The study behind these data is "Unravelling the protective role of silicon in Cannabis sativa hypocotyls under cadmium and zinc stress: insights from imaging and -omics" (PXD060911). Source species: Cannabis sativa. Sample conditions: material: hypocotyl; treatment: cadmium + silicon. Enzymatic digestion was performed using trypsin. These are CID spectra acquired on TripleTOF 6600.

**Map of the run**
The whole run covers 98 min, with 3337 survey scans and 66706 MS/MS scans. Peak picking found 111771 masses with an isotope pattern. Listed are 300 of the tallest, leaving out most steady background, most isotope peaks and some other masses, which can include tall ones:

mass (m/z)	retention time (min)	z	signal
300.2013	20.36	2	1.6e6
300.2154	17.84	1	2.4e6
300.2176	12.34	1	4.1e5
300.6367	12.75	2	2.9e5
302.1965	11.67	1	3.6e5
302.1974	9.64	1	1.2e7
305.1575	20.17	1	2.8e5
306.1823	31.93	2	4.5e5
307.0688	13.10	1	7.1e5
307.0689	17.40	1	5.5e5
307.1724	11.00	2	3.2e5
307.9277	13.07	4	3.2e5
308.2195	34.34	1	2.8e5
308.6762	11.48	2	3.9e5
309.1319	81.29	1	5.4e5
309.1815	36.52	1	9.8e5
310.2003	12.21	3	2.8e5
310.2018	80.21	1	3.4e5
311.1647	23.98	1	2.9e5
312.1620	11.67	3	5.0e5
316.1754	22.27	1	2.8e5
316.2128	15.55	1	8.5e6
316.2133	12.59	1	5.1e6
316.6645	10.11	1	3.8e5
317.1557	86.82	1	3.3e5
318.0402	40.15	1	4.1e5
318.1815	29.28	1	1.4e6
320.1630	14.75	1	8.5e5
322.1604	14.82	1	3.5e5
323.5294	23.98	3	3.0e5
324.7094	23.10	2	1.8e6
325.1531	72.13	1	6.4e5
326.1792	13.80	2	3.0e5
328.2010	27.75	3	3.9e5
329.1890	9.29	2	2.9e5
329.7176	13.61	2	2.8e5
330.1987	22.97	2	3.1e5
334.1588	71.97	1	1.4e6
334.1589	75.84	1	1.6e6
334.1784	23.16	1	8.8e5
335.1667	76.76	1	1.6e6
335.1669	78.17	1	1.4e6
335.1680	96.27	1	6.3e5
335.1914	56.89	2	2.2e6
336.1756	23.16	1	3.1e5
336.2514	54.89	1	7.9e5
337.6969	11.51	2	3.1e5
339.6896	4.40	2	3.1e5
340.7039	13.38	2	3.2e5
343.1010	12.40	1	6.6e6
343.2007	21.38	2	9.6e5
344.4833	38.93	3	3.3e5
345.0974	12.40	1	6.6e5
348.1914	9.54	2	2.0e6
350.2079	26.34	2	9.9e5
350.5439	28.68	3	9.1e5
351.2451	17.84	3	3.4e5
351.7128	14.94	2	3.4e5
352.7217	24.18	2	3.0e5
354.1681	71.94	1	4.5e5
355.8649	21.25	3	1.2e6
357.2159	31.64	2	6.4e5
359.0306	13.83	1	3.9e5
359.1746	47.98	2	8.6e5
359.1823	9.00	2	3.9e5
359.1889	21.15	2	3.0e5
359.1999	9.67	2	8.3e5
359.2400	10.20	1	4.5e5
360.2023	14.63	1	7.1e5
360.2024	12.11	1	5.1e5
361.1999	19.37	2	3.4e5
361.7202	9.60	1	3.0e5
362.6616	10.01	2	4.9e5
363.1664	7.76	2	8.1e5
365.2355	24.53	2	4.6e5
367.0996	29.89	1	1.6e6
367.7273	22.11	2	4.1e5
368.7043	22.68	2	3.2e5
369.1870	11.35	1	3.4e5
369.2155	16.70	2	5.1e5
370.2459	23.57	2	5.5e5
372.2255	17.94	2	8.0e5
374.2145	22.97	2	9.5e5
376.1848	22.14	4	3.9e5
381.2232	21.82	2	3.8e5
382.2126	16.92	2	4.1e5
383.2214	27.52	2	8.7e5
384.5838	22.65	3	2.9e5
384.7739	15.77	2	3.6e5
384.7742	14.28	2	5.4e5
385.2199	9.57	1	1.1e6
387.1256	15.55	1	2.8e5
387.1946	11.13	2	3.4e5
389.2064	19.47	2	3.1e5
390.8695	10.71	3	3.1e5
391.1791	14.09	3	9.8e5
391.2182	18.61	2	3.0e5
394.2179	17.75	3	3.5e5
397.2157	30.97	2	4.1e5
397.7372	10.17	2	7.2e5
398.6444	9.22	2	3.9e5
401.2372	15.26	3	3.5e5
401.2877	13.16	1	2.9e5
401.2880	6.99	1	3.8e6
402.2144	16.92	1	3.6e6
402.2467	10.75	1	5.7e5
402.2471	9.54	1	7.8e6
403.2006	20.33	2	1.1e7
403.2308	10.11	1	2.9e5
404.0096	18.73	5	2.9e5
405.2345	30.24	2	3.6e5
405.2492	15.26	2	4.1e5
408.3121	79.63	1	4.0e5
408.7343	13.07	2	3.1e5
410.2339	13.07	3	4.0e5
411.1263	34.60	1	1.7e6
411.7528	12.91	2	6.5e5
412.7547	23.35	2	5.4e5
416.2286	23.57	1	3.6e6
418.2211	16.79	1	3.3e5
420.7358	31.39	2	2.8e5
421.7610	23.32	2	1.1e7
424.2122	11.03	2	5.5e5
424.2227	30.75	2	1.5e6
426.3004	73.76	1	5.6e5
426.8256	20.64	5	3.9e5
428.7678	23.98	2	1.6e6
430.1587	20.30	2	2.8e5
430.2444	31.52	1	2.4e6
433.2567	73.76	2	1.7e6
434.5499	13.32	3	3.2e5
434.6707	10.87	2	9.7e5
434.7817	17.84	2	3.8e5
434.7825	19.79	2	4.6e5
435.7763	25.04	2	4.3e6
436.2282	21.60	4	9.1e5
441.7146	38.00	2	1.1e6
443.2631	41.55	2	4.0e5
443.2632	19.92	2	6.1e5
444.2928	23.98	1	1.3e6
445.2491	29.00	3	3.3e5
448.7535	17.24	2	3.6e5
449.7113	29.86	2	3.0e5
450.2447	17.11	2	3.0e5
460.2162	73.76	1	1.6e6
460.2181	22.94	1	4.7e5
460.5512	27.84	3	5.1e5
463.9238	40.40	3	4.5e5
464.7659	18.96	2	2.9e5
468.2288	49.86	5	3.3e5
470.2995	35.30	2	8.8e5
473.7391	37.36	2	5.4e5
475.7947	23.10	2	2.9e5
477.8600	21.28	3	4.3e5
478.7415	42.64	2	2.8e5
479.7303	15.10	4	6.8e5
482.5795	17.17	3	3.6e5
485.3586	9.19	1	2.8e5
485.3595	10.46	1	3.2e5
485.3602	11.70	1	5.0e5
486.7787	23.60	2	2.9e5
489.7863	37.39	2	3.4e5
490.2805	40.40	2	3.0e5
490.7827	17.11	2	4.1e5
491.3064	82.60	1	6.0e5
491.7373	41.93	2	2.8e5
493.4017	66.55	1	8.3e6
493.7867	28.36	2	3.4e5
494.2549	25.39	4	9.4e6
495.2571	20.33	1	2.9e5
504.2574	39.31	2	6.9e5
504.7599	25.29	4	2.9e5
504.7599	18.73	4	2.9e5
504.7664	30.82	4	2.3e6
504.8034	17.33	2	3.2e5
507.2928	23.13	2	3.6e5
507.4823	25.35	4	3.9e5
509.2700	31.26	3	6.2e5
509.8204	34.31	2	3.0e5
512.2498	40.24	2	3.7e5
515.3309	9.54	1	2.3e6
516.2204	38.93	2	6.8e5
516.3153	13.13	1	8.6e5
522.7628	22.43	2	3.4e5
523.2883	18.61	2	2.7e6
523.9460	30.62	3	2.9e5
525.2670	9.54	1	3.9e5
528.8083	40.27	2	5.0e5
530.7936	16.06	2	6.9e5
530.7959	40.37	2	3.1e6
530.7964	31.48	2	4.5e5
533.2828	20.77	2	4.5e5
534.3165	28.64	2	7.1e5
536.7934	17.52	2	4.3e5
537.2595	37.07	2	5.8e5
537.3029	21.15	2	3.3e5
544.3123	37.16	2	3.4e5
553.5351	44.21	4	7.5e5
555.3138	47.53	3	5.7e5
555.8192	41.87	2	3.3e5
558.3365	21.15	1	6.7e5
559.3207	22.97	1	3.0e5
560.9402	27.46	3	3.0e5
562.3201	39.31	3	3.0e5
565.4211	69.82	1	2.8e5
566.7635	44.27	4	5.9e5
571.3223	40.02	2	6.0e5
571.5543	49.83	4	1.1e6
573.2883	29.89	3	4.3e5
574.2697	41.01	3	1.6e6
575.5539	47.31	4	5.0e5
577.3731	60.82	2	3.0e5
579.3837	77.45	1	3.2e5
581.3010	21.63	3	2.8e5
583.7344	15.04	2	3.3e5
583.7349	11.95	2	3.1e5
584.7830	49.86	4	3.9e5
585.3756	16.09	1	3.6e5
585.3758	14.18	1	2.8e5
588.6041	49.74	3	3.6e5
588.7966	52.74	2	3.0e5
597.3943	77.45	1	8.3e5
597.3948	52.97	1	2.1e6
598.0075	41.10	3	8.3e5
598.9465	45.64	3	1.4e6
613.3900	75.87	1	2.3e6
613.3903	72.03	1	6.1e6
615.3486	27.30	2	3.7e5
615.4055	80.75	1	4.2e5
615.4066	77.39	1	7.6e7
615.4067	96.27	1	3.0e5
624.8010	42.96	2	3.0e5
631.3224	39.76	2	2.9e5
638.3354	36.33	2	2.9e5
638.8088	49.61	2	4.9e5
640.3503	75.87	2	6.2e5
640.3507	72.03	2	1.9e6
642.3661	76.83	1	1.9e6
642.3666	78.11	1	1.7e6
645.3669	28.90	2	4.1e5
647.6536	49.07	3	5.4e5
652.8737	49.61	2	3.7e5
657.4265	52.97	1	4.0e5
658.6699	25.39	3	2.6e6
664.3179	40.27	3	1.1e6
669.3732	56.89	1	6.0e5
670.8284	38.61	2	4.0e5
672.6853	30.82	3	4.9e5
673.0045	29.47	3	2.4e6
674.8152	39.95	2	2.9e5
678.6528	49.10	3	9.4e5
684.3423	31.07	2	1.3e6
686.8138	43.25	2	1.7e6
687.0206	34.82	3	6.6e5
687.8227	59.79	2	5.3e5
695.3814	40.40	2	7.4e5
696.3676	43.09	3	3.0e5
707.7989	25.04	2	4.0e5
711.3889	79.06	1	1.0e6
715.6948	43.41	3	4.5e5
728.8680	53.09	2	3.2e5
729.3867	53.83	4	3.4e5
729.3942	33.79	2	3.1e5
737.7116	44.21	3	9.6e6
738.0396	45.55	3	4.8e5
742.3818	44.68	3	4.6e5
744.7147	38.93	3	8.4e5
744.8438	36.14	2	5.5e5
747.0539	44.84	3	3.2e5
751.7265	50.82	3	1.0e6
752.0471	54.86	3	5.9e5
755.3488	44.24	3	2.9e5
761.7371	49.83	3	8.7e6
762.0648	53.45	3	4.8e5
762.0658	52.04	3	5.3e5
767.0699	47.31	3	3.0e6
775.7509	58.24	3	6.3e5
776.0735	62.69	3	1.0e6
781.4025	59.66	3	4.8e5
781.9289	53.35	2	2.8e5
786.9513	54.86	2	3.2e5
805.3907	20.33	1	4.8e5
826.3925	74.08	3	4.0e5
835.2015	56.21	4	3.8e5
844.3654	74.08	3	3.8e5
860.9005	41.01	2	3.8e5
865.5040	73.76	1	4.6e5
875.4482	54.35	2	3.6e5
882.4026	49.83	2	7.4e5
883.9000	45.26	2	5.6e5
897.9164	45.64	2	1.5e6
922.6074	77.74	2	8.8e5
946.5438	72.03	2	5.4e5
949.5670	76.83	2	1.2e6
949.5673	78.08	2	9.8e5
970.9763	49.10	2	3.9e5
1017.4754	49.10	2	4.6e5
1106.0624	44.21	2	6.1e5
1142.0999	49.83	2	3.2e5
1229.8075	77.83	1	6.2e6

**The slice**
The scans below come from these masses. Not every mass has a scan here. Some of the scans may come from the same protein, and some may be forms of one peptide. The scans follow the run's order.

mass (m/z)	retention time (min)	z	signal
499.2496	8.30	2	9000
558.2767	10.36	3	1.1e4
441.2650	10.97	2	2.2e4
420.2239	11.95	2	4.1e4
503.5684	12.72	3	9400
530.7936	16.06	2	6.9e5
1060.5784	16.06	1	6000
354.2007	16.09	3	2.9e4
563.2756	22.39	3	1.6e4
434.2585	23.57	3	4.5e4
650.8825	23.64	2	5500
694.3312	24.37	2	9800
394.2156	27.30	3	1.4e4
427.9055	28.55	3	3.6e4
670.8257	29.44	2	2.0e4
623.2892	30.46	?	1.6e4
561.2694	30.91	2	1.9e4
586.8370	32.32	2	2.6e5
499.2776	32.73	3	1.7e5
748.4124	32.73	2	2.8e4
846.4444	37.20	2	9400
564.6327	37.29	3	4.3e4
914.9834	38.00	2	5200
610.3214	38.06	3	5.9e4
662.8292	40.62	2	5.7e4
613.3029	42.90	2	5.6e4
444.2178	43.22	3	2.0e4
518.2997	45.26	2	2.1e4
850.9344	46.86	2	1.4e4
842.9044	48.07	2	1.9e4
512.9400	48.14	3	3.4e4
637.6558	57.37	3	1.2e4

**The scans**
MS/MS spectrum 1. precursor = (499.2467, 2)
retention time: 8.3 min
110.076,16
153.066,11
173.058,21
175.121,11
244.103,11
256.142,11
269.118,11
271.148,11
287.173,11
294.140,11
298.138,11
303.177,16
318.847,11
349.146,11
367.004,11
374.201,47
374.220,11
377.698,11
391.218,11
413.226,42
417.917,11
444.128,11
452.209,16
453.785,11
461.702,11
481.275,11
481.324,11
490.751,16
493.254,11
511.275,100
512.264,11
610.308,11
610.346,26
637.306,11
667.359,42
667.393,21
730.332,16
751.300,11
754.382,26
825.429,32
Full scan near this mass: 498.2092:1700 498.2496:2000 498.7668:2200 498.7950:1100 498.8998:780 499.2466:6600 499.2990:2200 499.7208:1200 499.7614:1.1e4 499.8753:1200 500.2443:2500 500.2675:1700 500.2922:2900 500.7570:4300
Proposed peptide: GDASGVHAAGR
How sure: 0.99
Peaks accounted for:
- b_2, 173.058
- y_1, 175.121
- y_5 2+, 256.142
- y_3, 303.177
- y_4, 374.220
- y_8 2+, 377.698
- y_9 2+, 413.226
- y_5, 511.275
- y_6, 610.346
- y_7, 667.359
- y_8, 754.382
- y_9, 825.429

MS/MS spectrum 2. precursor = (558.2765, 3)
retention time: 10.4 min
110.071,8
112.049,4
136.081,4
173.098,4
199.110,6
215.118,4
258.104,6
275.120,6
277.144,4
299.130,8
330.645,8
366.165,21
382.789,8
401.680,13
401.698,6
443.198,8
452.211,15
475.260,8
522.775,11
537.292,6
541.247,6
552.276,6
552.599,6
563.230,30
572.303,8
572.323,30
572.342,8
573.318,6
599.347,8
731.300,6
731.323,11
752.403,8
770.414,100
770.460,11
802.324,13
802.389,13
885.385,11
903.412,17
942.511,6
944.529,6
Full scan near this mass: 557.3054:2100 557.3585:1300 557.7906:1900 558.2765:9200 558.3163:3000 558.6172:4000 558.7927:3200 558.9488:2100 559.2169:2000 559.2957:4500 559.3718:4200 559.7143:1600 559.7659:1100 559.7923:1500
Proposed peptide: HHSSGGPAATPTPTAGAR
How sure: 0.90
Peaks accounted for:
- imm(H), 110.071
- b_7 2+, 330.645
- b_8 2+, 366.165
- b_9 2+, 401.680
- b_10-H2O 2+, 443.198
- b_10 2+, 452.211
- y_5, 475.260
- precursor-H2O 3+, 552.276
- precursor-NH3 3+, 552.599
- b_6, 563.230
- y_6, 572.323
- b_8, 731.323
- y_8-H2O, 752.403
- y_8, 770.414
- b_10-H2O, 885.385
- b_10, 903.412
- y_10, 942.511

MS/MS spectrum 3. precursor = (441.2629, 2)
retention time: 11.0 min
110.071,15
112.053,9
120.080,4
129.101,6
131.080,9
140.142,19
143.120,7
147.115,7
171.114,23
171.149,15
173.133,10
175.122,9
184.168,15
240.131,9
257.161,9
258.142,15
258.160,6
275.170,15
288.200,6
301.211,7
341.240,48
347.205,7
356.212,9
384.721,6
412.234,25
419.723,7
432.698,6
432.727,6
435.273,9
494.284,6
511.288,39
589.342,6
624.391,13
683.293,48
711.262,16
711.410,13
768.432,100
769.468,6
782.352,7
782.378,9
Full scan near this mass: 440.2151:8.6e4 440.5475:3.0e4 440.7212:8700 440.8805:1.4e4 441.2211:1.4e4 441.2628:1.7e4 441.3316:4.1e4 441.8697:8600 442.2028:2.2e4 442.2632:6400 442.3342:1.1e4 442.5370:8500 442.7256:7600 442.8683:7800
Proposed peptide: LGSIVHQK
How sure: 0.85
Peaks accounted for:
- imm(H), 110.071
- y_1-H2O, 129.101
- a_2, 143.120
- y_1, 147.115
- b_2, 171.114
- b_3-H2O, 240.131
- y_2-H2O, 257.161
- b_3, 258.142
- y_2, 275.170
- y_6-H2O 2+, 347.205
- y_6 2+, 356.212
- y_7 2+, 384.721
- y_3, 412.234
- b_6-H2O, 589.342
- y_5, 624.391
- y_6, 711.410
- y_7, 768.432

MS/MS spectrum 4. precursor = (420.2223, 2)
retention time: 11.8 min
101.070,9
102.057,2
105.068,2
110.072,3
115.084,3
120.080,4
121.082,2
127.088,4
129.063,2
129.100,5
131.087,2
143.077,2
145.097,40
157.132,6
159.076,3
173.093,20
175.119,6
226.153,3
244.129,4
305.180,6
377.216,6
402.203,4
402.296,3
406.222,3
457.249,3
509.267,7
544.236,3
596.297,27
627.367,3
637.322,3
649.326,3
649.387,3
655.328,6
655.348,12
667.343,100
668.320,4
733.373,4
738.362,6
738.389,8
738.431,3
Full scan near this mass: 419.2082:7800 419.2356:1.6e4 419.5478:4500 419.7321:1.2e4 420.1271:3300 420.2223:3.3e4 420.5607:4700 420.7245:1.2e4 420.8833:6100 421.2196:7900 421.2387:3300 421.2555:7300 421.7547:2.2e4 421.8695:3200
Proposed peptide: TAASGFSAK
How sure: 0.98
Peaks accounted for:
- imm(F), 120.080
- y_1-H2O, 129.100
- a_2, 145.097
- int. AS, 159.076
- b_2, 173.093
- b_3, 244.129
- y_3, 305.180
- y_5, 509.267
- y_6, 596.297
- y_7-H2O, 649.326
- y_7, 667.343
- y_8, 738.389

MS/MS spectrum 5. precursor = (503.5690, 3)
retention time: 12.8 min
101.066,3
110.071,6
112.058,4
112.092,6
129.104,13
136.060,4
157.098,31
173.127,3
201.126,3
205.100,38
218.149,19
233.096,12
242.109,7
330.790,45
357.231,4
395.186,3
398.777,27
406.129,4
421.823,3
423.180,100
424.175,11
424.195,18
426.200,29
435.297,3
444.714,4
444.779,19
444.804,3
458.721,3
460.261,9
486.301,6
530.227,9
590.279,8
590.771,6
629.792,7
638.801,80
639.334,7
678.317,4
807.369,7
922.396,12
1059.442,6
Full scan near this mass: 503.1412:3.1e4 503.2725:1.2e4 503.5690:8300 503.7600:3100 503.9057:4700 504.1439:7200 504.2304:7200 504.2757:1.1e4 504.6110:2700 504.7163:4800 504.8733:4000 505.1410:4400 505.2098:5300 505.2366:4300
Proposed peptide: TMPGSLGHEEHDAK
How sure: 0.90
Peaks accounted for:
- y_2-NH3 2+, 101.066
- imm(H), 110.071
- y_1-H2O, 129.104
- y_2-NH3, 201.126
- a_2, 205.100
- y_2, 218.149
- b_2, 233.096
- y_7-H2O 2+, 424.195
- y_12 3+, 426.200
- y_11 2+, 590.279
- y_12-H2O 2+, 629.792
- y_12 2+, 638.801
- y_8, 922.396

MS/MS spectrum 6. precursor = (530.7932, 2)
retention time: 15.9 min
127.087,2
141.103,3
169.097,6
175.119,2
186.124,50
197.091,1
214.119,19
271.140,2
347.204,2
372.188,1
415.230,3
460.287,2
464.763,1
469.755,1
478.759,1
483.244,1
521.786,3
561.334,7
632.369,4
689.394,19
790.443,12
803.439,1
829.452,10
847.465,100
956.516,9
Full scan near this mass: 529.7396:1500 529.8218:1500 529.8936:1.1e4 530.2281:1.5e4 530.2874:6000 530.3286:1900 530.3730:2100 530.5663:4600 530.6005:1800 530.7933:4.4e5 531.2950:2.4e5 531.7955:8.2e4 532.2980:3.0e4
Proposed peptide: NVGTGATITAR
How sure: 0.99
Peaks accounted for:
- y_1, 175.119
- a_2, 186.124
- b_2-NH3, 197.091
- b_2, 214.119
- b_3, 271.140
- y_3, 347.204
- b_4, 372.188
- y_9-H2O 2+, 415.230
- y_4, 460.287
- y_10-H2O 2+, 464.763
- precursor-H2O 2+, 521.786
- y_5, 561.334
- y_6, 632.369
- y_7, 689.394
- y_8, 790.443
- y_9-H2O, 829.452
- y_9, 847.465

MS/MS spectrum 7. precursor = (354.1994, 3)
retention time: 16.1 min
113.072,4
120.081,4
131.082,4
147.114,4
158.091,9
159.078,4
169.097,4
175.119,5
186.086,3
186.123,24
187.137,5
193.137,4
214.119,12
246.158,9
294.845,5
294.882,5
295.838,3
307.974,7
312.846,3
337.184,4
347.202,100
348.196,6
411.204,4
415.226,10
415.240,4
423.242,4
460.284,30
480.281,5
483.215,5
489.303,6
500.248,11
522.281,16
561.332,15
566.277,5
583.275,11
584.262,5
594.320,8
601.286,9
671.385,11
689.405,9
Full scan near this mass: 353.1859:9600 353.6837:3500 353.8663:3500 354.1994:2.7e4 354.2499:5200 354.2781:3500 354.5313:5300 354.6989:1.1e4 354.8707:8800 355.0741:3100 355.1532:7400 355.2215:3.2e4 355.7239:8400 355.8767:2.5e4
Same neutral mass as scan 6, in a different charge state and at about the same time. The peaks in common include that scan's b_2, y_1, y_3, y_4, y_5 and y_7.
Proposed peptide: NVGTGATITAR
How sure: 0.99
Peaks accounted for:
- y_1-NH3, 158.091
- y_1, 175.119
- a_2, 186.123
- b_2, 214.119
- y_2, 246.158
- y_3, 347.202
- precursor-H2O 3+, 348.196
- b_5-H2O, 411.204
- y_9-H2O 2+, 415.226
- y_4, 460.284
- b_6-NH3, 483.215
- b_6, 500.248
- y_5, 561.332
- b_7-H2O, 583.275
- b_7-NH3, 584.262
- b_7, 601.286
- y_7-H2O, 671.385
- y_7, 689.405

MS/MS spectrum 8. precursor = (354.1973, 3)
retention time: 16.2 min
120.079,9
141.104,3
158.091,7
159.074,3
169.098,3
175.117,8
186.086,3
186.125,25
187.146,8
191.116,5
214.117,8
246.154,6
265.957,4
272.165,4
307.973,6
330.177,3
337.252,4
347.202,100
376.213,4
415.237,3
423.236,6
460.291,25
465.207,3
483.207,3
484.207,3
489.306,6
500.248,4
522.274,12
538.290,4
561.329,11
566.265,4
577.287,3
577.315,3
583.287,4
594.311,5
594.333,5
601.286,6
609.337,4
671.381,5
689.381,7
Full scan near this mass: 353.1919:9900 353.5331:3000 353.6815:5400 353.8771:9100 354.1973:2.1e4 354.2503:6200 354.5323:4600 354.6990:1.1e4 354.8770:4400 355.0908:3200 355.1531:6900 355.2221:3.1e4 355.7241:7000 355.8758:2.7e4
The same neutral mass as scan 6, at another charge and at about the same time. The peaks in common include scan 6's b_2, y_1, y_3, y_4, y_5 and y_7.
Proposed peptide: NVGTGATITAR
How sure: 0.99
Peaks accounted for:
- y_1-NH3, 158.091
- int. GT, 159.074
- y_1, 175.117
- a_2, 186.125
- b_2, 214.117
- y_2, 246.154
- y_5-H2O 2+, 272.165
- y_3-NH3, 330.177
- y_3, 347.202
- y_9-H2O 2+, 415.237
- y_4, 460.291
- b_6-NH3, 483.207
- b_6, 500.248
- y_5, 561.329
- b_7-H2O, 583.287
- b_7, 601.286
- y_7-H2O, 671.381
- y_7, 689.381

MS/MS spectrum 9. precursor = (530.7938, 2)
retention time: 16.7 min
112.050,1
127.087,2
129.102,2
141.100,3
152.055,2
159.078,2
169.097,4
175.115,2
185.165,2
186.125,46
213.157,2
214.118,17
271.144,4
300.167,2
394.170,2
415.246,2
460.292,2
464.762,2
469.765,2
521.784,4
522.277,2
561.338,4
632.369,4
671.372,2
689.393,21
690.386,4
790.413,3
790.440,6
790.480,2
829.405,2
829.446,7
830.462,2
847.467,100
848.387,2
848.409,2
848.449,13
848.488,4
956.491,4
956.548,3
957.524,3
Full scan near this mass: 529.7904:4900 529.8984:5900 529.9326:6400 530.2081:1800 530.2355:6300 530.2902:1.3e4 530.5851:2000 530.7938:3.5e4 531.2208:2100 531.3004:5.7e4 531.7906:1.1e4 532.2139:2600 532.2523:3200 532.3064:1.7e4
The same precursor as scan 6. Shared peaks include that scan's b_2, b_3, y_4, y_5, y_6, y_7, y_8 and y_9.
Proposed peptide: NVGTGATITAR
How sure: 0.99
Peaks accounted for:
- int. GT, 159.078
- a_2, 186.125
- b_2, 214.118
- b_3, 271.144
- y_4, 460.292
- y_10-H2O 2+, 464.762
- precursor-H2O 2+, 521.784
- precursor-NH3 2+, 522.277
- y_5, 561.338
- y_6, 632.369
- y_7-H2O, 671.372
- y_7, 689.393
- y_8, 790.440
- y_9-H2O, 829.446
- y_9, 847.467

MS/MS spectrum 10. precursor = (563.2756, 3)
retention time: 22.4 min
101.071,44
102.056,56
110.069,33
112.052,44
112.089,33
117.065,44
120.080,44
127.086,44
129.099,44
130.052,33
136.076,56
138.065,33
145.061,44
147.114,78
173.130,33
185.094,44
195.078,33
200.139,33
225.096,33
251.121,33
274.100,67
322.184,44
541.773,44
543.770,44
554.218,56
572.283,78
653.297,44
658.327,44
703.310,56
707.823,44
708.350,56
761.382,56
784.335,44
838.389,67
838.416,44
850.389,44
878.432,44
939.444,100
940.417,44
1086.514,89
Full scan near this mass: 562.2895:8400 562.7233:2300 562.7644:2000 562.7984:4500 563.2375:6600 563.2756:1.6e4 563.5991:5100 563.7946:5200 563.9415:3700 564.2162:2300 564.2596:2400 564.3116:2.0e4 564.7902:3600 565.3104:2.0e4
Proposed peptide: SGESIQFGSHGEEPVK
How sure: 0.90
Peaks accounted for:
- imm(Q), 101.071
- imm(E), 102.056
- imm(H), 110.069
- a_2, 117.065
- imm(F), 120.080
- b_2, 145.061
- y_1, 147.114
- b_3, 274.100
- y_10 2+, 543.770
- y_9, 939.444
- y_10, 1086.514

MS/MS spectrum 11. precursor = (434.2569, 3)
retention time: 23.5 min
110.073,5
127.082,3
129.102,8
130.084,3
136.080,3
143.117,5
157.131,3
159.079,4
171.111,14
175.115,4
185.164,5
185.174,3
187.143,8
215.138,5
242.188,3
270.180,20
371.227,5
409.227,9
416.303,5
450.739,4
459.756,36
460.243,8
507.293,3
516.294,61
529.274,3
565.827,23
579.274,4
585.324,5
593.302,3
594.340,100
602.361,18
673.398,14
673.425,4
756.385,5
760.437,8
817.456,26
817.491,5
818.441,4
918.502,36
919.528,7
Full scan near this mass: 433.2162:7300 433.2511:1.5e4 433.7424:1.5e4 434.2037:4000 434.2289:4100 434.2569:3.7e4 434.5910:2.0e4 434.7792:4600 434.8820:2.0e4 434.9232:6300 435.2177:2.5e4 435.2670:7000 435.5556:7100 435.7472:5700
Proposed peptide: LGVLTGSAGEIRK
How sure: 0.99
Peaks accounted for:
- y_1-H2O, 129.102
- a_2, 143.117
- b_2, 171.111
- int. LT-CO, 187.143
- int. LT, 215.138
- a_3, 242.188
- b_3, 270.180
- int. GVLT, 371.227
- y_8 2+, 409.227
- y_3, 416.303
- y_9 2+, 459.756
- y_10-H2O 2+, 507.293
- y_10 2+, 516.294
- y_11 2+, 565.827
- y_5-NH3, 585.324
- y_12 2+, 594.340
- y_5, 602.361
- y_6, 673.398
- y_7, 760.437
- y_8, 817.456
- y_9, 918.502

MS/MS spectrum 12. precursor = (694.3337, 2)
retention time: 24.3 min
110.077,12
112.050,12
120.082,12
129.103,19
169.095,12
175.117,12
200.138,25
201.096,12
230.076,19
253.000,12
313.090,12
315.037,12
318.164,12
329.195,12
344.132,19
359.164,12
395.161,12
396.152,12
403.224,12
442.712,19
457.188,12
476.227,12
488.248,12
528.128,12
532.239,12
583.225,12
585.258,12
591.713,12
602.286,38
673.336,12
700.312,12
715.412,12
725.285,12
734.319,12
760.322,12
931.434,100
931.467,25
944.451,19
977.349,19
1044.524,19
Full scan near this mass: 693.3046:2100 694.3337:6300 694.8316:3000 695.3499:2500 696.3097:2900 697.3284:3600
Proposed peptide: DNNIDTLNSPER
How sure: 0.99
Peaks accounted for:
- y_1, 175.117
- b_2, 230.076
- y_4, 488.248
- y_5-NH3, 585.258
- y_5, 602.286
- y_8, 931.434
- y_9, 1044.524

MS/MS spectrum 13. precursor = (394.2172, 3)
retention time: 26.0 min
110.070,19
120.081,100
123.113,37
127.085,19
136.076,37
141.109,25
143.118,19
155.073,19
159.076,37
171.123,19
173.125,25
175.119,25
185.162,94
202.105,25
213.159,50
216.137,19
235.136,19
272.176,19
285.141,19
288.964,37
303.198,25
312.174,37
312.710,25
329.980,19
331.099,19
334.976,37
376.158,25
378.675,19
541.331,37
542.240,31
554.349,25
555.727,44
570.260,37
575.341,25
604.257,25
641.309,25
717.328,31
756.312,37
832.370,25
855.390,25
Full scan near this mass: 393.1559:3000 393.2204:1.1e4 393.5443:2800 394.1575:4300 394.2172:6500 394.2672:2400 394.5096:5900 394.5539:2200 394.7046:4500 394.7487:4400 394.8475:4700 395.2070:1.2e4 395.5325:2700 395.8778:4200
Proposed peptide: IVIVDVDDHR
How sure: 0.99
Peaks accounted for:
- imm(H), 110.070
- y_1, 175.119
- a_2, 185.162
- b_2, 213.159
- y_2, 312.174
- y_6 2+, 378.675
- y_4, 542.240
- y_5, 641.309
- y_7, 855.390

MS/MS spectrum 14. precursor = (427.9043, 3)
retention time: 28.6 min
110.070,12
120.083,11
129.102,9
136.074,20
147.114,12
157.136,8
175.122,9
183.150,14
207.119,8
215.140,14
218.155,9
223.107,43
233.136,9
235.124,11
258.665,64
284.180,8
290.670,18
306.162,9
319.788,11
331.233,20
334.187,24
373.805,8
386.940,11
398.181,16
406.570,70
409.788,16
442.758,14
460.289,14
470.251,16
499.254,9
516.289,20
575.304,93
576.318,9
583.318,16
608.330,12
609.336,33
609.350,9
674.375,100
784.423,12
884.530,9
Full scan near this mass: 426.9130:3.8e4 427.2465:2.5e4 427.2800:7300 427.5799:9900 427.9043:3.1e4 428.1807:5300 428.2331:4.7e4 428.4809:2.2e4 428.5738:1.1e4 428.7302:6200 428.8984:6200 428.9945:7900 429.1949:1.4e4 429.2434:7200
Proposed peptide: M[Oxidation]IHPIVDELAK
How sure: 0.98
Peaks accounted for:
- imm(H), 110.070
- y_1-H2O, 129.102
- y_1, 147.114
- a_2, 233.136
- y_3, 331.233
- b_3-CH4SO, 334.187
- b_3, 398.181
- precursor-CH4SO 3+, 406.570
- y_8 2+, 442.758
- y_5, 575.304
- b_5, 608.330
- y_6, 674.375

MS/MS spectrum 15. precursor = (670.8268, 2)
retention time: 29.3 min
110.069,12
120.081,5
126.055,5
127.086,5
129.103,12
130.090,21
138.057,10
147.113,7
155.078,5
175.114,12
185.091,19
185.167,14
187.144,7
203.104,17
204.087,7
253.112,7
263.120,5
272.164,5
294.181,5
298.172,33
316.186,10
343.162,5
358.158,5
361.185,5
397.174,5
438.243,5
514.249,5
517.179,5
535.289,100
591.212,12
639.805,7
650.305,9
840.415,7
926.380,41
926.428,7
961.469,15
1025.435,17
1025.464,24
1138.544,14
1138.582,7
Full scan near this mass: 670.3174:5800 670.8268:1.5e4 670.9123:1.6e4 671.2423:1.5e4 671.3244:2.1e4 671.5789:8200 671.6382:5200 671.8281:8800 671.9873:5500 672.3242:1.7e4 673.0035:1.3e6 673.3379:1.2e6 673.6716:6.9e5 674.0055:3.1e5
Proposed peptide: TTLVEM[Oxidation]DPGSFK
How sure: 0.99
Peaks accounted for:
- imm(F), 120.081
- y_1-H2O, 129.103
- y_1, 147.113
- b_2-H2O, 185.091
- b_2, 203.104
- y_2, 294.181
- b_3-H2O, 298.172
- b_3, 316.186
- y_4, 438.243
- y_5, 535.289
- y_6, 650.305
- y_8, 926.380
- y_9, 1025.464
- y_10, 1138.544

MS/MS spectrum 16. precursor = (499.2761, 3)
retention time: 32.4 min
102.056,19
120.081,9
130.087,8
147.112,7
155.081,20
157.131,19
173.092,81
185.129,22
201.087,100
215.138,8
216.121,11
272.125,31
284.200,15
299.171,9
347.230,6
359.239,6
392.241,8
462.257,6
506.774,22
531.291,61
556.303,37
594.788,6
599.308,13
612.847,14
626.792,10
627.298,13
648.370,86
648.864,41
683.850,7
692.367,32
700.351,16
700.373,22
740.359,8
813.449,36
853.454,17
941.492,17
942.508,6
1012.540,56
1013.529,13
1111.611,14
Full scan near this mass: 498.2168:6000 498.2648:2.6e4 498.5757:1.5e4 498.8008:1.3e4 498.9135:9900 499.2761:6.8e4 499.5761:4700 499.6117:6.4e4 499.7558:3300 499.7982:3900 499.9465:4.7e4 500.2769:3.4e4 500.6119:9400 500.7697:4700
Proposed peptide: AEAIVAQITHDTVK
How sure: 0.99
Peaks accounted for:
- imm(E), 102.056
- y_1-NH3, 130.087
- y_1, 147.112
- a_2, 173.092
- int. AI, 185.129
- b_2, 201.087
- int. IT, 215.138
- b_3, 272.125
- int. VAQ, 299.171
- y_3, 347.230
- y_4, 462.257
- y_9 2+, 506.774
- y_10 2+, 556.303
- y_5, 599.308
- y_11 2+, 612.847
- y_12 2+, 648.370
- y_6, 700.373
- y_7, 813.449
- y_8, 941.492
- y_9, 1012.540
- y_10, 1111.611

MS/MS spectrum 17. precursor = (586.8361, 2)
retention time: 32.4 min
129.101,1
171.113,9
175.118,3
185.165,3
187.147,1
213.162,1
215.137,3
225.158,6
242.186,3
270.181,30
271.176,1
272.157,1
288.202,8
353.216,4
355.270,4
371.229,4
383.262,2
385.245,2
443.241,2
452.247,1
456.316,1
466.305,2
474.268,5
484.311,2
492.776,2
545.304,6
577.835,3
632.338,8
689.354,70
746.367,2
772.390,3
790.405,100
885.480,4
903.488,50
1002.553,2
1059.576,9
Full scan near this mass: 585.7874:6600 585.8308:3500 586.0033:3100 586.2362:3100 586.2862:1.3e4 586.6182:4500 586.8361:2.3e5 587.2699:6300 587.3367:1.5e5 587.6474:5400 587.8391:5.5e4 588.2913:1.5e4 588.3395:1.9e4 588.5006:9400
Relative to scan 11, this peptide measures about 128.09 Da lighter. The peaks in common include that scan's b_2 and b_3. Shifted by that mass: scan 11's y_5 to 474.268 (y_4 here), y_6 to 545.304 (y_5 here), y_7 to 632.338 (y_6 here), y_8 to 689.354 (y_7 here), y_9 to 790.405 (y_8 here).
Proposed peptide: LGVLTGSAGEIR
How sure: 0.99
Peaks accounted for:
- b_2, 171.113
- y_1, 175.118
- int. LT, 215.137
- a_3, 242.186
- b_3, 270.181
- y_2-NH3, 271.176
- y_2, 288.202
- a_4, 355.270
- int. GVLT, 371.229
- b_4, 383.262
- y_9-H2O 2+, 443.241
- y_9 2+, 452.247
- a_5, 456.316
- b_5-H2O, 466.305
- y_4, 474.268
- b_5, 484.311
- y_10-H2O 2+, 492.776
- y_5, 545.304
- precursor-H2O 2+, 577.835
- y_6, 632.338
- y_7, 689.354
- y_8-H2O, 772.390
- y_8, 790.405
- b_10, 885.480
- y_9, 903.488
- y_10, 1002.553
- y_11, 1059.576

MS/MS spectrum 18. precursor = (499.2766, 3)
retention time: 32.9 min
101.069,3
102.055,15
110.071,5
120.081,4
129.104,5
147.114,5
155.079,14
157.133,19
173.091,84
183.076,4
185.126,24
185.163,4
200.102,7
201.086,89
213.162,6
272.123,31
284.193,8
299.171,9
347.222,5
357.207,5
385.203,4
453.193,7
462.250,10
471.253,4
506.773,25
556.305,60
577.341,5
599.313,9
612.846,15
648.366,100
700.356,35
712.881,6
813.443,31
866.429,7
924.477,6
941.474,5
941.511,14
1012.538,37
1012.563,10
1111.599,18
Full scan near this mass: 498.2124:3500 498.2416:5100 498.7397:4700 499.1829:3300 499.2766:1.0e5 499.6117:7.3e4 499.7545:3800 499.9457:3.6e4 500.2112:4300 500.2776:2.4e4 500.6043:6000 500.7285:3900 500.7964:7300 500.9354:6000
Same precursor as scan 16. Recurring here: scan 16's y_7, y_8, y_9, y_9 2+, y_10, y_10 2+, y_11 2+ and y_12 2+.
Proposed peptide: AEAIVAQITHDTVK
How sure: 0.99
Peaks accounted for:
- imm(E), 102.055
- imm(H), 110.071
- y_1, 147.114
- int. AI-CO, 157.133
- a_2, 173.091
- b_2-H2O, 183.076
- int. AI, 185.126
- int. AQ, 200.102
- b_2, 201.086
- b_3, 272.123
- int. AIV, 284.193
- int. VAQ, 299.171
- y_3, 347.222
- b_4, 385.203
- y_4, 462.250
- y_8 2+, 471.253
- y_9 2+, 506.773
- y_10 2+, 556.305
- y_5, 599.313
- y_11 2+, 612.846
- y_12 2+, 648.366
- y_6, 700.356
- y_13 2+, 712.881
- y_7, 813.443
- y_8-NH3, 924.477
- y_8, 941.511
- y_9, 1012.538
- y_10, 1111.599

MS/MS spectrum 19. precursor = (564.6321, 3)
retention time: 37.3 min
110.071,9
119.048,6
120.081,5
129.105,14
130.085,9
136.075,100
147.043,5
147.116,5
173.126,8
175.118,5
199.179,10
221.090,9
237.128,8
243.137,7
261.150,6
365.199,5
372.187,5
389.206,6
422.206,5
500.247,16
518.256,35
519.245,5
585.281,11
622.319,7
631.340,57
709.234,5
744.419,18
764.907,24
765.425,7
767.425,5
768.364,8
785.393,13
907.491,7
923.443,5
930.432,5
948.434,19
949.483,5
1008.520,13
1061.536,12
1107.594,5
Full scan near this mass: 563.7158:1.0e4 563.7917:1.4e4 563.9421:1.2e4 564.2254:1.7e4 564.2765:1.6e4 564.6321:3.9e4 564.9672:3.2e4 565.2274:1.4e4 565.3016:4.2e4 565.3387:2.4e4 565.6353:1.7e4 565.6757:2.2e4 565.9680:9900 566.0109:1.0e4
Proposed peptide: YGLNHVTYLIEQNK
How sure: 0.99
Peaks accounted for:
- imm(H), 110.071
- y_1-NH3, 130.085
- imm(Y), 136.075
- b_2, 221.090
- y_3-NH3, 372.187
- y_4-H2O, 500.247
- y_4, 518.256
- b_5, 585.281
- y_5, 631.340
- y_6, 744.419
- y_13 2+, 764.907
- b_7-NH3, 768.364
- b_7, 785.393
- y_7, 907.491
- b_8-H2O, 930.432
- y_8, 1008.520
- b_9, 1061.536
- y_9, 1107.594

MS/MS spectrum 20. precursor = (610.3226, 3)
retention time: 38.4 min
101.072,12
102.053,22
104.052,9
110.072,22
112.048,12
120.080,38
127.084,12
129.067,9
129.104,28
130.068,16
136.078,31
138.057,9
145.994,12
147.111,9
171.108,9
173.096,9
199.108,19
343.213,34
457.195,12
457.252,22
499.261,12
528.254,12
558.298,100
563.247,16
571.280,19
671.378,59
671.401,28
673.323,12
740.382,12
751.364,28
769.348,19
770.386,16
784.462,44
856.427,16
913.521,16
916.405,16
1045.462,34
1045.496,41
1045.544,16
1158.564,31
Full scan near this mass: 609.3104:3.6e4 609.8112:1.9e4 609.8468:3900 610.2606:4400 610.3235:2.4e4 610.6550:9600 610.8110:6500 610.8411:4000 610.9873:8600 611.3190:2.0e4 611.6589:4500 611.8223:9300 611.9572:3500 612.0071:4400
Proposed peptide: KSEPEPTFEILTNPAR
How sure: 0.90
Peaks accounted for:
- imm(F), 120.080
- b_2-NH3, 199.108
- y_3, 343.213
- y_4, 457.252
- y_5, 558.298
- b_5, 571.280
- y_6, 671.378
- b_7-H2O, 751.364
- y_7, 784.462
- y_8, 913.521
- b_9, 1045.496
- b_10, 1158.564

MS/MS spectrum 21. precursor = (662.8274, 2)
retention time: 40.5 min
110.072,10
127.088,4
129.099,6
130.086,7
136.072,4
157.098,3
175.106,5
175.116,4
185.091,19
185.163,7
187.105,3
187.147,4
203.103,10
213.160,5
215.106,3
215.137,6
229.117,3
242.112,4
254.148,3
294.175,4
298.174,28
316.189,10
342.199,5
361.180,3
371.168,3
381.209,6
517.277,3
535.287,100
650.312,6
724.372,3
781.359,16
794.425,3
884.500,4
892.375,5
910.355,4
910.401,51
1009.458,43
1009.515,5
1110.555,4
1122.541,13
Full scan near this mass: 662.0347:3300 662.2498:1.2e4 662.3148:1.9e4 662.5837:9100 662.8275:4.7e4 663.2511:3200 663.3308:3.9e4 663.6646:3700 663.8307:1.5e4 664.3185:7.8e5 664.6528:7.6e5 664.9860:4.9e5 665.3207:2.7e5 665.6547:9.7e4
Relative to scan 15, this peptide measures about 16.00 Da lighter. The peaks in common include scan 15's b_2, b_3, y_5 and y_6. Shifted by that mass: that scan's y_8 to 910.401, y_9 to 1009.458, y_10 to 1122.541.
Proposed peptide: TTLVEMDPGSFK
How sure: 0.99
Peaks accounted for:
- y_1-NH3, 130.086
- a_2, 175.106
- b_2-H2O, 185.091
- int. LV-CO, 185.163
- b_2, 203.103
- int. LV, 213.160
- int. TL, 215.137
- int. VE, 229.117
- int. PGS, 242.112
- b_3-H2O, 298.174
- b_3, 316.189
- int. LVE, 342.199
- y_3, 381.209
- y_5-H2O, 517.277
- y_5, 535.287
- y_6, 650.312
- y_7, 781.359
- y_8-H2O, 892.375
- y_8, 910.401
- y_9, 1009.458
- y_10, 1122.541

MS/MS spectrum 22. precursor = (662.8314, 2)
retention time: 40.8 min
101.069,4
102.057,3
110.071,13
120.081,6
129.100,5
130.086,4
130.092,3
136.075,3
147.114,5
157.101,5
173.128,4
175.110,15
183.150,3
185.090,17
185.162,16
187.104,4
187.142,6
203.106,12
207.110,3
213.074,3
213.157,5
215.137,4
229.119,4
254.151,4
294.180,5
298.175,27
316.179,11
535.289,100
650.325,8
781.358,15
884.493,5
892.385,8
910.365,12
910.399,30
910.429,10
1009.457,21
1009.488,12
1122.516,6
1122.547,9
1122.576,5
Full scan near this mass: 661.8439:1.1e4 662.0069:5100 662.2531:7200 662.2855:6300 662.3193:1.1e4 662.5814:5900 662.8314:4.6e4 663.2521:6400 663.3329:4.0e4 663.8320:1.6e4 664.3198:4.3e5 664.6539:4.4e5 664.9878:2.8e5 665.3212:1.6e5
Same precursor as scan 21 and at about the same time. Shared peaks include scan 21's b_2, y_5, y_6, y_7, y_8, y_9 and y_10.
Proposed peptide: TTLVEMDPGSFK
How sure: 0.99
Peaks accounted for:
- imm(E), 102.057
- imm(F), 120.081
- y_1-NH3, 130.086
- y_1, 147.114
- a_2, 175.110
- b_2-H2O, 185.090
- b_2, 203.106
- int. VE, 229.119
- y_2, 294.180
- b_3-H2O, 298.175
- y_5, 535.289
- y_6, 650.325
- y_7, 781.358
- y_8-H2O, 892.385
- y_8, 910.399
- y_9, 1009.457
- y_10, 1122.547

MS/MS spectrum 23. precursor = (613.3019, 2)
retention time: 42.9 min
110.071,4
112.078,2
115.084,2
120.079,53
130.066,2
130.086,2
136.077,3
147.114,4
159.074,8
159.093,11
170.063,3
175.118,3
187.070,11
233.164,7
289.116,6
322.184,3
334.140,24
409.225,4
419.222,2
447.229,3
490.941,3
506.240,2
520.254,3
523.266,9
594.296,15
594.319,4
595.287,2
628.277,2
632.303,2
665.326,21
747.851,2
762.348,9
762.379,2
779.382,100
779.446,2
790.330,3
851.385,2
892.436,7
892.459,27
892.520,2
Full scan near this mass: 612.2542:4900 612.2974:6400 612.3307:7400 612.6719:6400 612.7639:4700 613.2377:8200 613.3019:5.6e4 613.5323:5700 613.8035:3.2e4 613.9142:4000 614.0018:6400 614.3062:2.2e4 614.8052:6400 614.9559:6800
Proposed peptide: DAFINAANSFR
How sure: 0.99
Peaks accounted for:
- imm(F), 120.079
- a_2, 159.074
- y_1, 175.118
- b_2, 187.070
- y_2, 322.184
- b_3, 334.140
- y_3, 409.225
- b_4, 447.229
- y_4-NH3, 506.240
- y_4, 523.266
- y_5, 594.296
- b_6, 632.303
- y_6, 665.326
- y_7-NH3, 762.348
- y_7, 779.382
- y_8, 892.459

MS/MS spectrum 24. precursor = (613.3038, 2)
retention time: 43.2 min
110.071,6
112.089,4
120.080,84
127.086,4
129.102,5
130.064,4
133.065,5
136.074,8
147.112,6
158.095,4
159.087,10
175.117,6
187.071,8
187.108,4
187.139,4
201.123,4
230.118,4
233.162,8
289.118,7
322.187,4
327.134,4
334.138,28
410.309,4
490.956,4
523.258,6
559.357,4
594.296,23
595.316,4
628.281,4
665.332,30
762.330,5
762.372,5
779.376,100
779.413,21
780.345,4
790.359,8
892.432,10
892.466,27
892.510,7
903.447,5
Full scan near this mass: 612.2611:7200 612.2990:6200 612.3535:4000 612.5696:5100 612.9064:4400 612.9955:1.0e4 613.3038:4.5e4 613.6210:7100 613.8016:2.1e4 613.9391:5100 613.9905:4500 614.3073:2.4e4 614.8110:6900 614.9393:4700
The same precursor as scan 23 and at about the same time. The peaks in common include scan 23's b_3, y_1, y_2, y_4, y_5, y_6, y_7 and y_8.
Proposed peptide: DAFINAANSFR
How sure: 0.99
Peaks accounted for:
- imm(F), 120.080
- y_1-NH3, 158.095
- y_1, 175.117
- b_2, 187.071
- y_2, 322.187
- b_3, 334.138
- y_4, 523.258
- y_5, 594.296
- y_6, 665.332
- y_7, 779.376
- y_8, 892.466

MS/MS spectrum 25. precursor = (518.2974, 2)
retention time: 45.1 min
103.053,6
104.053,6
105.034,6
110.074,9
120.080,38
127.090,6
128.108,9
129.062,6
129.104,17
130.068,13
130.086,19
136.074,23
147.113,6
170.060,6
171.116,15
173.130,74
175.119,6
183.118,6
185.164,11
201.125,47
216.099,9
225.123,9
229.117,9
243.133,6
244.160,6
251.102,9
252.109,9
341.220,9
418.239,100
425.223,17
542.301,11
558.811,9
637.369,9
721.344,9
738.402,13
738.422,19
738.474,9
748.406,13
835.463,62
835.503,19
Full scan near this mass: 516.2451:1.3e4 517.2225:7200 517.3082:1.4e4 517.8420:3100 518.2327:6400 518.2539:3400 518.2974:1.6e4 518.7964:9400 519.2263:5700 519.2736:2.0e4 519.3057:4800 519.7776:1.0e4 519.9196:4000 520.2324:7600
Proposed peptide: SIPTVIMFK
How sure: 0.99
Peaks accounted for:
- imm(M), 104.053
- imm(F), 120.080
- y_1-H2O, 129.104
- y_1-NH3, 130.086
- y_1, 147.113
- a_2, 173.130
- b_2, 201.125
- y_7 2+, 418.239
- y_3, 425.223
- int. PTVIM, 542.301
- y_5, 637.369
- y_6, 738.422
- y_7, 835.463

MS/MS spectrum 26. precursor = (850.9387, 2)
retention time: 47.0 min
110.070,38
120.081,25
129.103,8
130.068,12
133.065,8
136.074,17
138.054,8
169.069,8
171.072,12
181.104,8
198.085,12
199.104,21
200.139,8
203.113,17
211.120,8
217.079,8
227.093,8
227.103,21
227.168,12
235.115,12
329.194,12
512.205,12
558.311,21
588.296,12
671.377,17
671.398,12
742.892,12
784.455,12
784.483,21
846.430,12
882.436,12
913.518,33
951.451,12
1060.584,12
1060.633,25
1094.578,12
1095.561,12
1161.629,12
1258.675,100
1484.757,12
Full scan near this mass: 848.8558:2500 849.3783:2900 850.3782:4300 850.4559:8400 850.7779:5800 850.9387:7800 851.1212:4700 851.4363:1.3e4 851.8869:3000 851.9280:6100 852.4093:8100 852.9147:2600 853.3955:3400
Compared with scan 20, this peptide measures about 128.08 Da lighter. The peaks in common include that scan's y_6, y_7 and y_8.
Proposed peptide: SEPEPTFEILTNPAR
How sure: 0.95
Peaks accounted for:
- imm(F), 120.081
- b_2, 217.079
- y_6, 671.377
- y_13 2+, 742.892
- y_7, 784.455
- y_8, 913.518
- y_9, 1060.584
- y_10, 1161.629
- y_11, 1258.675
- y_13, 1484.757

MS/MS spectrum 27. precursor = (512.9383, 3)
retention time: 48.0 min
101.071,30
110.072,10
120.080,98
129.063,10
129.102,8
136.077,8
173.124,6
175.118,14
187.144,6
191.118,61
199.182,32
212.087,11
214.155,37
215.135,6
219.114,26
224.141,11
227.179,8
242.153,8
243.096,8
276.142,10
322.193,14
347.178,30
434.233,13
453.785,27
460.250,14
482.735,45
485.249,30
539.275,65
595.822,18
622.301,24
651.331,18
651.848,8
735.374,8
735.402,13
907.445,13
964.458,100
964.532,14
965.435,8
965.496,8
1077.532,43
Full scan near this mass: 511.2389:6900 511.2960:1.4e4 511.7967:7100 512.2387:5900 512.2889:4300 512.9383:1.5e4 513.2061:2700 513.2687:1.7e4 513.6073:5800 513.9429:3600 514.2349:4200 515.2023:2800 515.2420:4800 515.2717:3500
Proposed peptide: AFQIIGGDLHYFR
How sure: 0.99
Peaks accounted for:
- imm(Q), 101.071
- imm(H), 110.072
- imm(F), 120.080
- imm(Y), 136.077
- y_1, 175.118
- a_2, 191.118
- b_2, 219.114
- y_2, 322.193
- b_3, 347.178
- b_4, 460.250
- y_8 2+, 482.735
- y_3, 485.249
- y_9 2+, 539.275
- y_10 2+, 595.822
- y_4, 622.301
- y_11-NH3 2+, 651.331
- y_5, 735.402
- y_7, 907.445
- y_8, 964.458
- y_9, 1077.532

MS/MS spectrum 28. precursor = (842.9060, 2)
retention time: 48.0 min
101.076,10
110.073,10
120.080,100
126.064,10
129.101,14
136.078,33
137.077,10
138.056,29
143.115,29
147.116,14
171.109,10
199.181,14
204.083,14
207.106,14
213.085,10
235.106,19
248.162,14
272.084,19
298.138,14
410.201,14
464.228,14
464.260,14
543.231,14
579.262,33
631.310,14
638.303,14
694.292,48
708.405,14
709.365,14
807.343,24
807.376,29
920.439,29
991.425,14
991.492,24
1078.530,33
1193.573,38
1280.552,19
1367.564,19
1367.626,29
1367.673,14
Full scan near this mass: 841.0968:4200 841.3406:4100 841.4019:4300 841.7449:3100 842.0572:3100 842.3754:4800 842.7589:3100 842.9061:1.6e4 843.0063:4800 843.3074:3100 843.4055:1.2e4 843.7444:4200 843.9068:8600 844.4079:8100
Proposed peptide: GLFSSDSALLDDSETK
How sure: 0.99
Peaks accounted for:
- imm(F), 120.080
- y_1-H2O, 129.101
- a_2, 143.115
- y_1, 147.116
- y_2, 248.162
- y_4, 464.228
- y_5, 579.262
- b_7, 694.292
- y_7, 807.376
- b_10, 991.492
- y_10, 1078.530
- y_11, 1193.573
- y_13, 1367.626

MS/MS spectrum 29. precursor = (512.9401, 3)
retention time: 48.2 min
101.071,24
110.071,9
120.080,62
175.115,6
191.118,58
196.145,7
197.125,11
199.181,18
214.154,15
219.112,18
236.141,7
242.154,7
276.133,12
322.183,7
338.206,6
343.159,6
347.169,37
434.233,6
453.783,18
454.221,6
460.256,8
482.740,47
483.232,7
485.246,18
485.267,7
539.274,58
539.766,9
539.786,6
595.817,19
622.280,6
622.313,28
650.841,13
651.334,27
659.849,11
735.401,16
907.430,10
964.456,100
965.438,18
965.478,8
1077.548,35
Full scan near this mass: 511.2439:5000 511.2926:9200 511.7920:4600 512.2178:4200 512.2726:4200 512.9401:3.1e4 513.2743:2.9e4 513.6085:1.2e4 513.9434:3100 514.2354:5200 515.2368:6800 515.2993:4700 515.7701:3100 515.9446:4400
Same precursor as scan 27 and at about the same time. Shared peaks include that scan's y_4, y_5, y_7, y_8, y_8 2+, y_9, y_9 2+ and y_10 2+.
Proposed peptide: AFQIIGGDLHYFR
How sure: 0.99
Peaks accounted for:
- imm(Q), 101.071
- imm(H), 110.071
- imm(F), 120.080
- a_2, 191.118
- b_2, 219.112
- int. FQ, 276.133
- y_2, 322.183
- int. IGGD, 343.159
- b_3, 347.169
- y_7 2+, 454.221
- b_4, 460.256
- y_8 2+, 482.740
- y_3, 485.246
- y_9 2+, 539.274
- y_10 2+, 595.817
- y_4, 622.313
- y_11-H2O 2+, 650.841
- y_11-NH3 2+, 651.334
- y_11 2+, 659.849
- y_5, 735.401
- y_7, 907.430
- y_8, 964.456
- y_9, 1077.548

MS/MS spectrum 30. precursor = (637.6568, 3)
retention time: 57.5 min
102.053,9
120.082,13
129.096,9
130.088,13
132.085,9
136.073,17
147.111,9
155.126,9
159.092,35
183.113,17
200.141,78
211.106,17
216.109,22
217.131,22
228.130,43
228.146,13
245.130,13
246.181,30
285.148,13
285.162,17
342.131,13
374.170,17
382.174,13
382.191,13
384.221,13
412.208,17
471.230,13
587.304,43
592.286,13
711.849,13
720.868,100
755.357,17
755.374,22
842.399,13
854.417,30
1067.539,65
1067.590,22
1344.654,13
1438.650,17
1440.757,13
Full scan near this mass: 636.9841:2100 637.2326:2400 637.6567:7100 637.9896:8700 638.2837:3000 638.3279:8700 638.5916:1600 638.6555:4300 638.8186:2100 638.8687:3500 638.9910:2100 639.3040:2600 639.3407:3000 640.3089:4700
Proposed peptide: NLGWPFEPFHVPEDVK
How sure: 0.90
Peaks accounted for:
- imm(E), 102.053
- imm(F), 120.082
- y_1-NH3, 130.088
- y_1, 147.111
- imm(W), 159.092
- a_2, 200.141
- b_2-NH3, 211.106
- b_2, 228.130
- y_2, 246.181
- y_5-H2O 2+, 285.148
- y_7 2+, 412.208
- b_4, 471.230
- y_5, 587.304
- y_12-H2O 2+, 711.849
- y_12 2+, 720.868
- y_14 2+, 842.399
- y_9, 1067.539

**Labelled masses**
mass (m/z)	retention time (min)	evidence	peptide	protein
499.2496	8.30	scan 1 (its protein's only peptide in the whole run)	GDASGVHAAGR	MI domain-containing protein (A0A7J6H4V5) (rests on one peptide)
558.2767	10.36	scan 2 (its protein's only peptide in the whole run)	HHSSGGPAATPTPTAGAR	UspA domain-containing protein (A0A7J6HC75) (rests on one peptide)
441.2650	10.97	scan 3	LGSIVHQK	60S ribosomal protein L7a (A0A7J6G4Q2)
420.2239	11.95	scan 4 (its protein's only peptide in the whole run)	TAASGFSAK	Inhibitor I9 domain-containing protein (A0A803QNV8) (rests on one peptide)
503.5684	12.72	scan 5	TMPGSLGHEEHDAK	Alpha-galactosidase (A0A803Q5M5)
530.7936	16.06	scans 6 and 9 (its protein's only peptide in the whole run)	NVGTGATITAR	Chitinase (A0A7J6GFT2) (rests on one peptide)
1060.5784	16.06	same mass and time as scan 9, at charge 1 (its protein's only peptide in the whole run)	NVGTGATITAR	Chitinase (A0A7J6GFT2) (rests on one peptide)
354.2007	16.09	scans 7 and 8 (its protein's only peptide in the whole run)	NVGTGATITAR	Chitinase (A0A7J6GFT2) (rests on one peptide)
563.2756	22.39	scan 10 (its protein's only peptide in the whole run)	SGESIQFGSHGEEPVK	Proton pump-interactor 1 (A0A7J6GUJ2) (rests on one peptide)
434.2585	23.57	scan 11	LGVLTGSAGEIRK	peroxidase (A0A7J6HUI7)
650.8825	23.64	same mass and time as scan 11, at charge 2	LGVLTGSAGEIRK	peroxidase (A0A7J6HUI7)
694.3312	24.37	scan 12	DNNIDTLNSPER	chitinase (A0A7J6HSM0)
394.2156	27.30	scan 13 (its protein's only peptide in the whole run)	IVIVDVDDHR	Enoyl reductase (ER) domain-containing protein (A0A7J6I0K1) (rests on one peptide)
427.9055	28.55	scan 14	M[Oxidation]IHPIVDELAK	Thioredoxin domain-containing protein (A0AB40E9Q2)
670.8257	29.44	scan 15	TTLVEM[Oxidation]DPGSFK	peroxidase (A0A7J6HUI7)
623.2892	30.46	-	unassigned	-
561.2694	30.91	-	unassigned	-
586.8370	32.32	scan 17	LGVLTGSAGEIR	peroxidase (A0A7J6HUI7)
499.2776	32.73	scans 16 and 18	AEAIVAQITHDTVK	peroxidase (A0A7J6HUI7)
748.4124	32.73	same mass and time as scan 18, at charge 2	AEAIVAQITHDTVK	peroxidase (A0A7J6HUI7)
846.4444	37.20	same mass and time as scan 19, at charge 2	YGLNHVTYLIEQNK	60S ribosomal protein L7a (A0A7J6G4Q2)
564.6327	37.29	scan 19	YGLNHVTYLIEQNK	60S ribosomal protein L7a (A0A7J6G4Q2)
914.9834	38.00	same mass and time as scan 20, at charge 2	KSEPEPTFEILTNPAR	26S proteasome non-ATPase regulatory subunit 1 homolog (A0A803Q2K6)
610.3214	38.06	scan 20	KSEPEPTFEILTNPAR	26S proteasome non-ATPase regulatory subunit 1 homolog (A0A803Q2K6)
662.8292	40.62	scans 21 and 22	TTLVEMDPGSFK	peroxidase (A0A7J6HUI7)
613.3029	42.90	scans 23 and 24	DAFINAANSFR	chitinase (A0A7J6HSM0)
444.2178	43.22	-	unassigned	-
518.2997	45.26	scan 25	SIPTVIMFK	Thioredoxin domain-containing protein (A0AB40E9Q2)
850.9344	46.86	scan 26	SEPEPTFEILTNPAR	26S proteasome non-ATPase regulatory subunit 1 homolog (A0A803Q2K6)
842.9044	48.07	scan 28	GLFSSDSALLDDSETK	peroxidase (A0A7J6HUI7)
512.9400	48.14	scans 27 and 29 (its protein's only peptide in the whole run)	AFQIIGGDLHYFR	Beta-galactosidase (A0A803NY46) (rests on one peptide)
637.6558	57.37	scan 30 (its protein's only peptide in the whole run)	NLGWPFEPFHVPEDVK	DNA repair protein RAD51 homolog 3 (A0A7J6I0X7) (rests on one peptide)

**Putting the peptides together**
- Scans 3 and 19: 2 peptides of 60S ribosomal protein L7a (G4B88_031448, A0A7J6G4Q2). These scans cover residues 165-178 and 217-224 of its 293 residues.
- Scans 11, 15, 16, 17, 18, 21, 22 and 28: 5 peptides of peroxidase (G4B88_019761, A0A7J6HUI7). These scans cover residues 424-435, 568-581, 792-807 and 836-848 of its 854 residues.
- Scans 12, 23 and 24: 2 peptides of chitinase (F8388_013759, A0A7J6HSM0). These scans cover residues 98-108 and 185-196 of its 269 residues.
- Scans 14 and 25: 2 peptides of Thioredoxin domain-containing protein (A0AB40E9Q2). These scans cover residues 114-124 and 151-159 of its 184 residues.
- Scans 20 and 26: 2 peptides of 26S proteasome non-ATPase regulatory subunit 1 homolog (A0A803Q2K6). These scans cover residues 900-915 of its 1021 residues.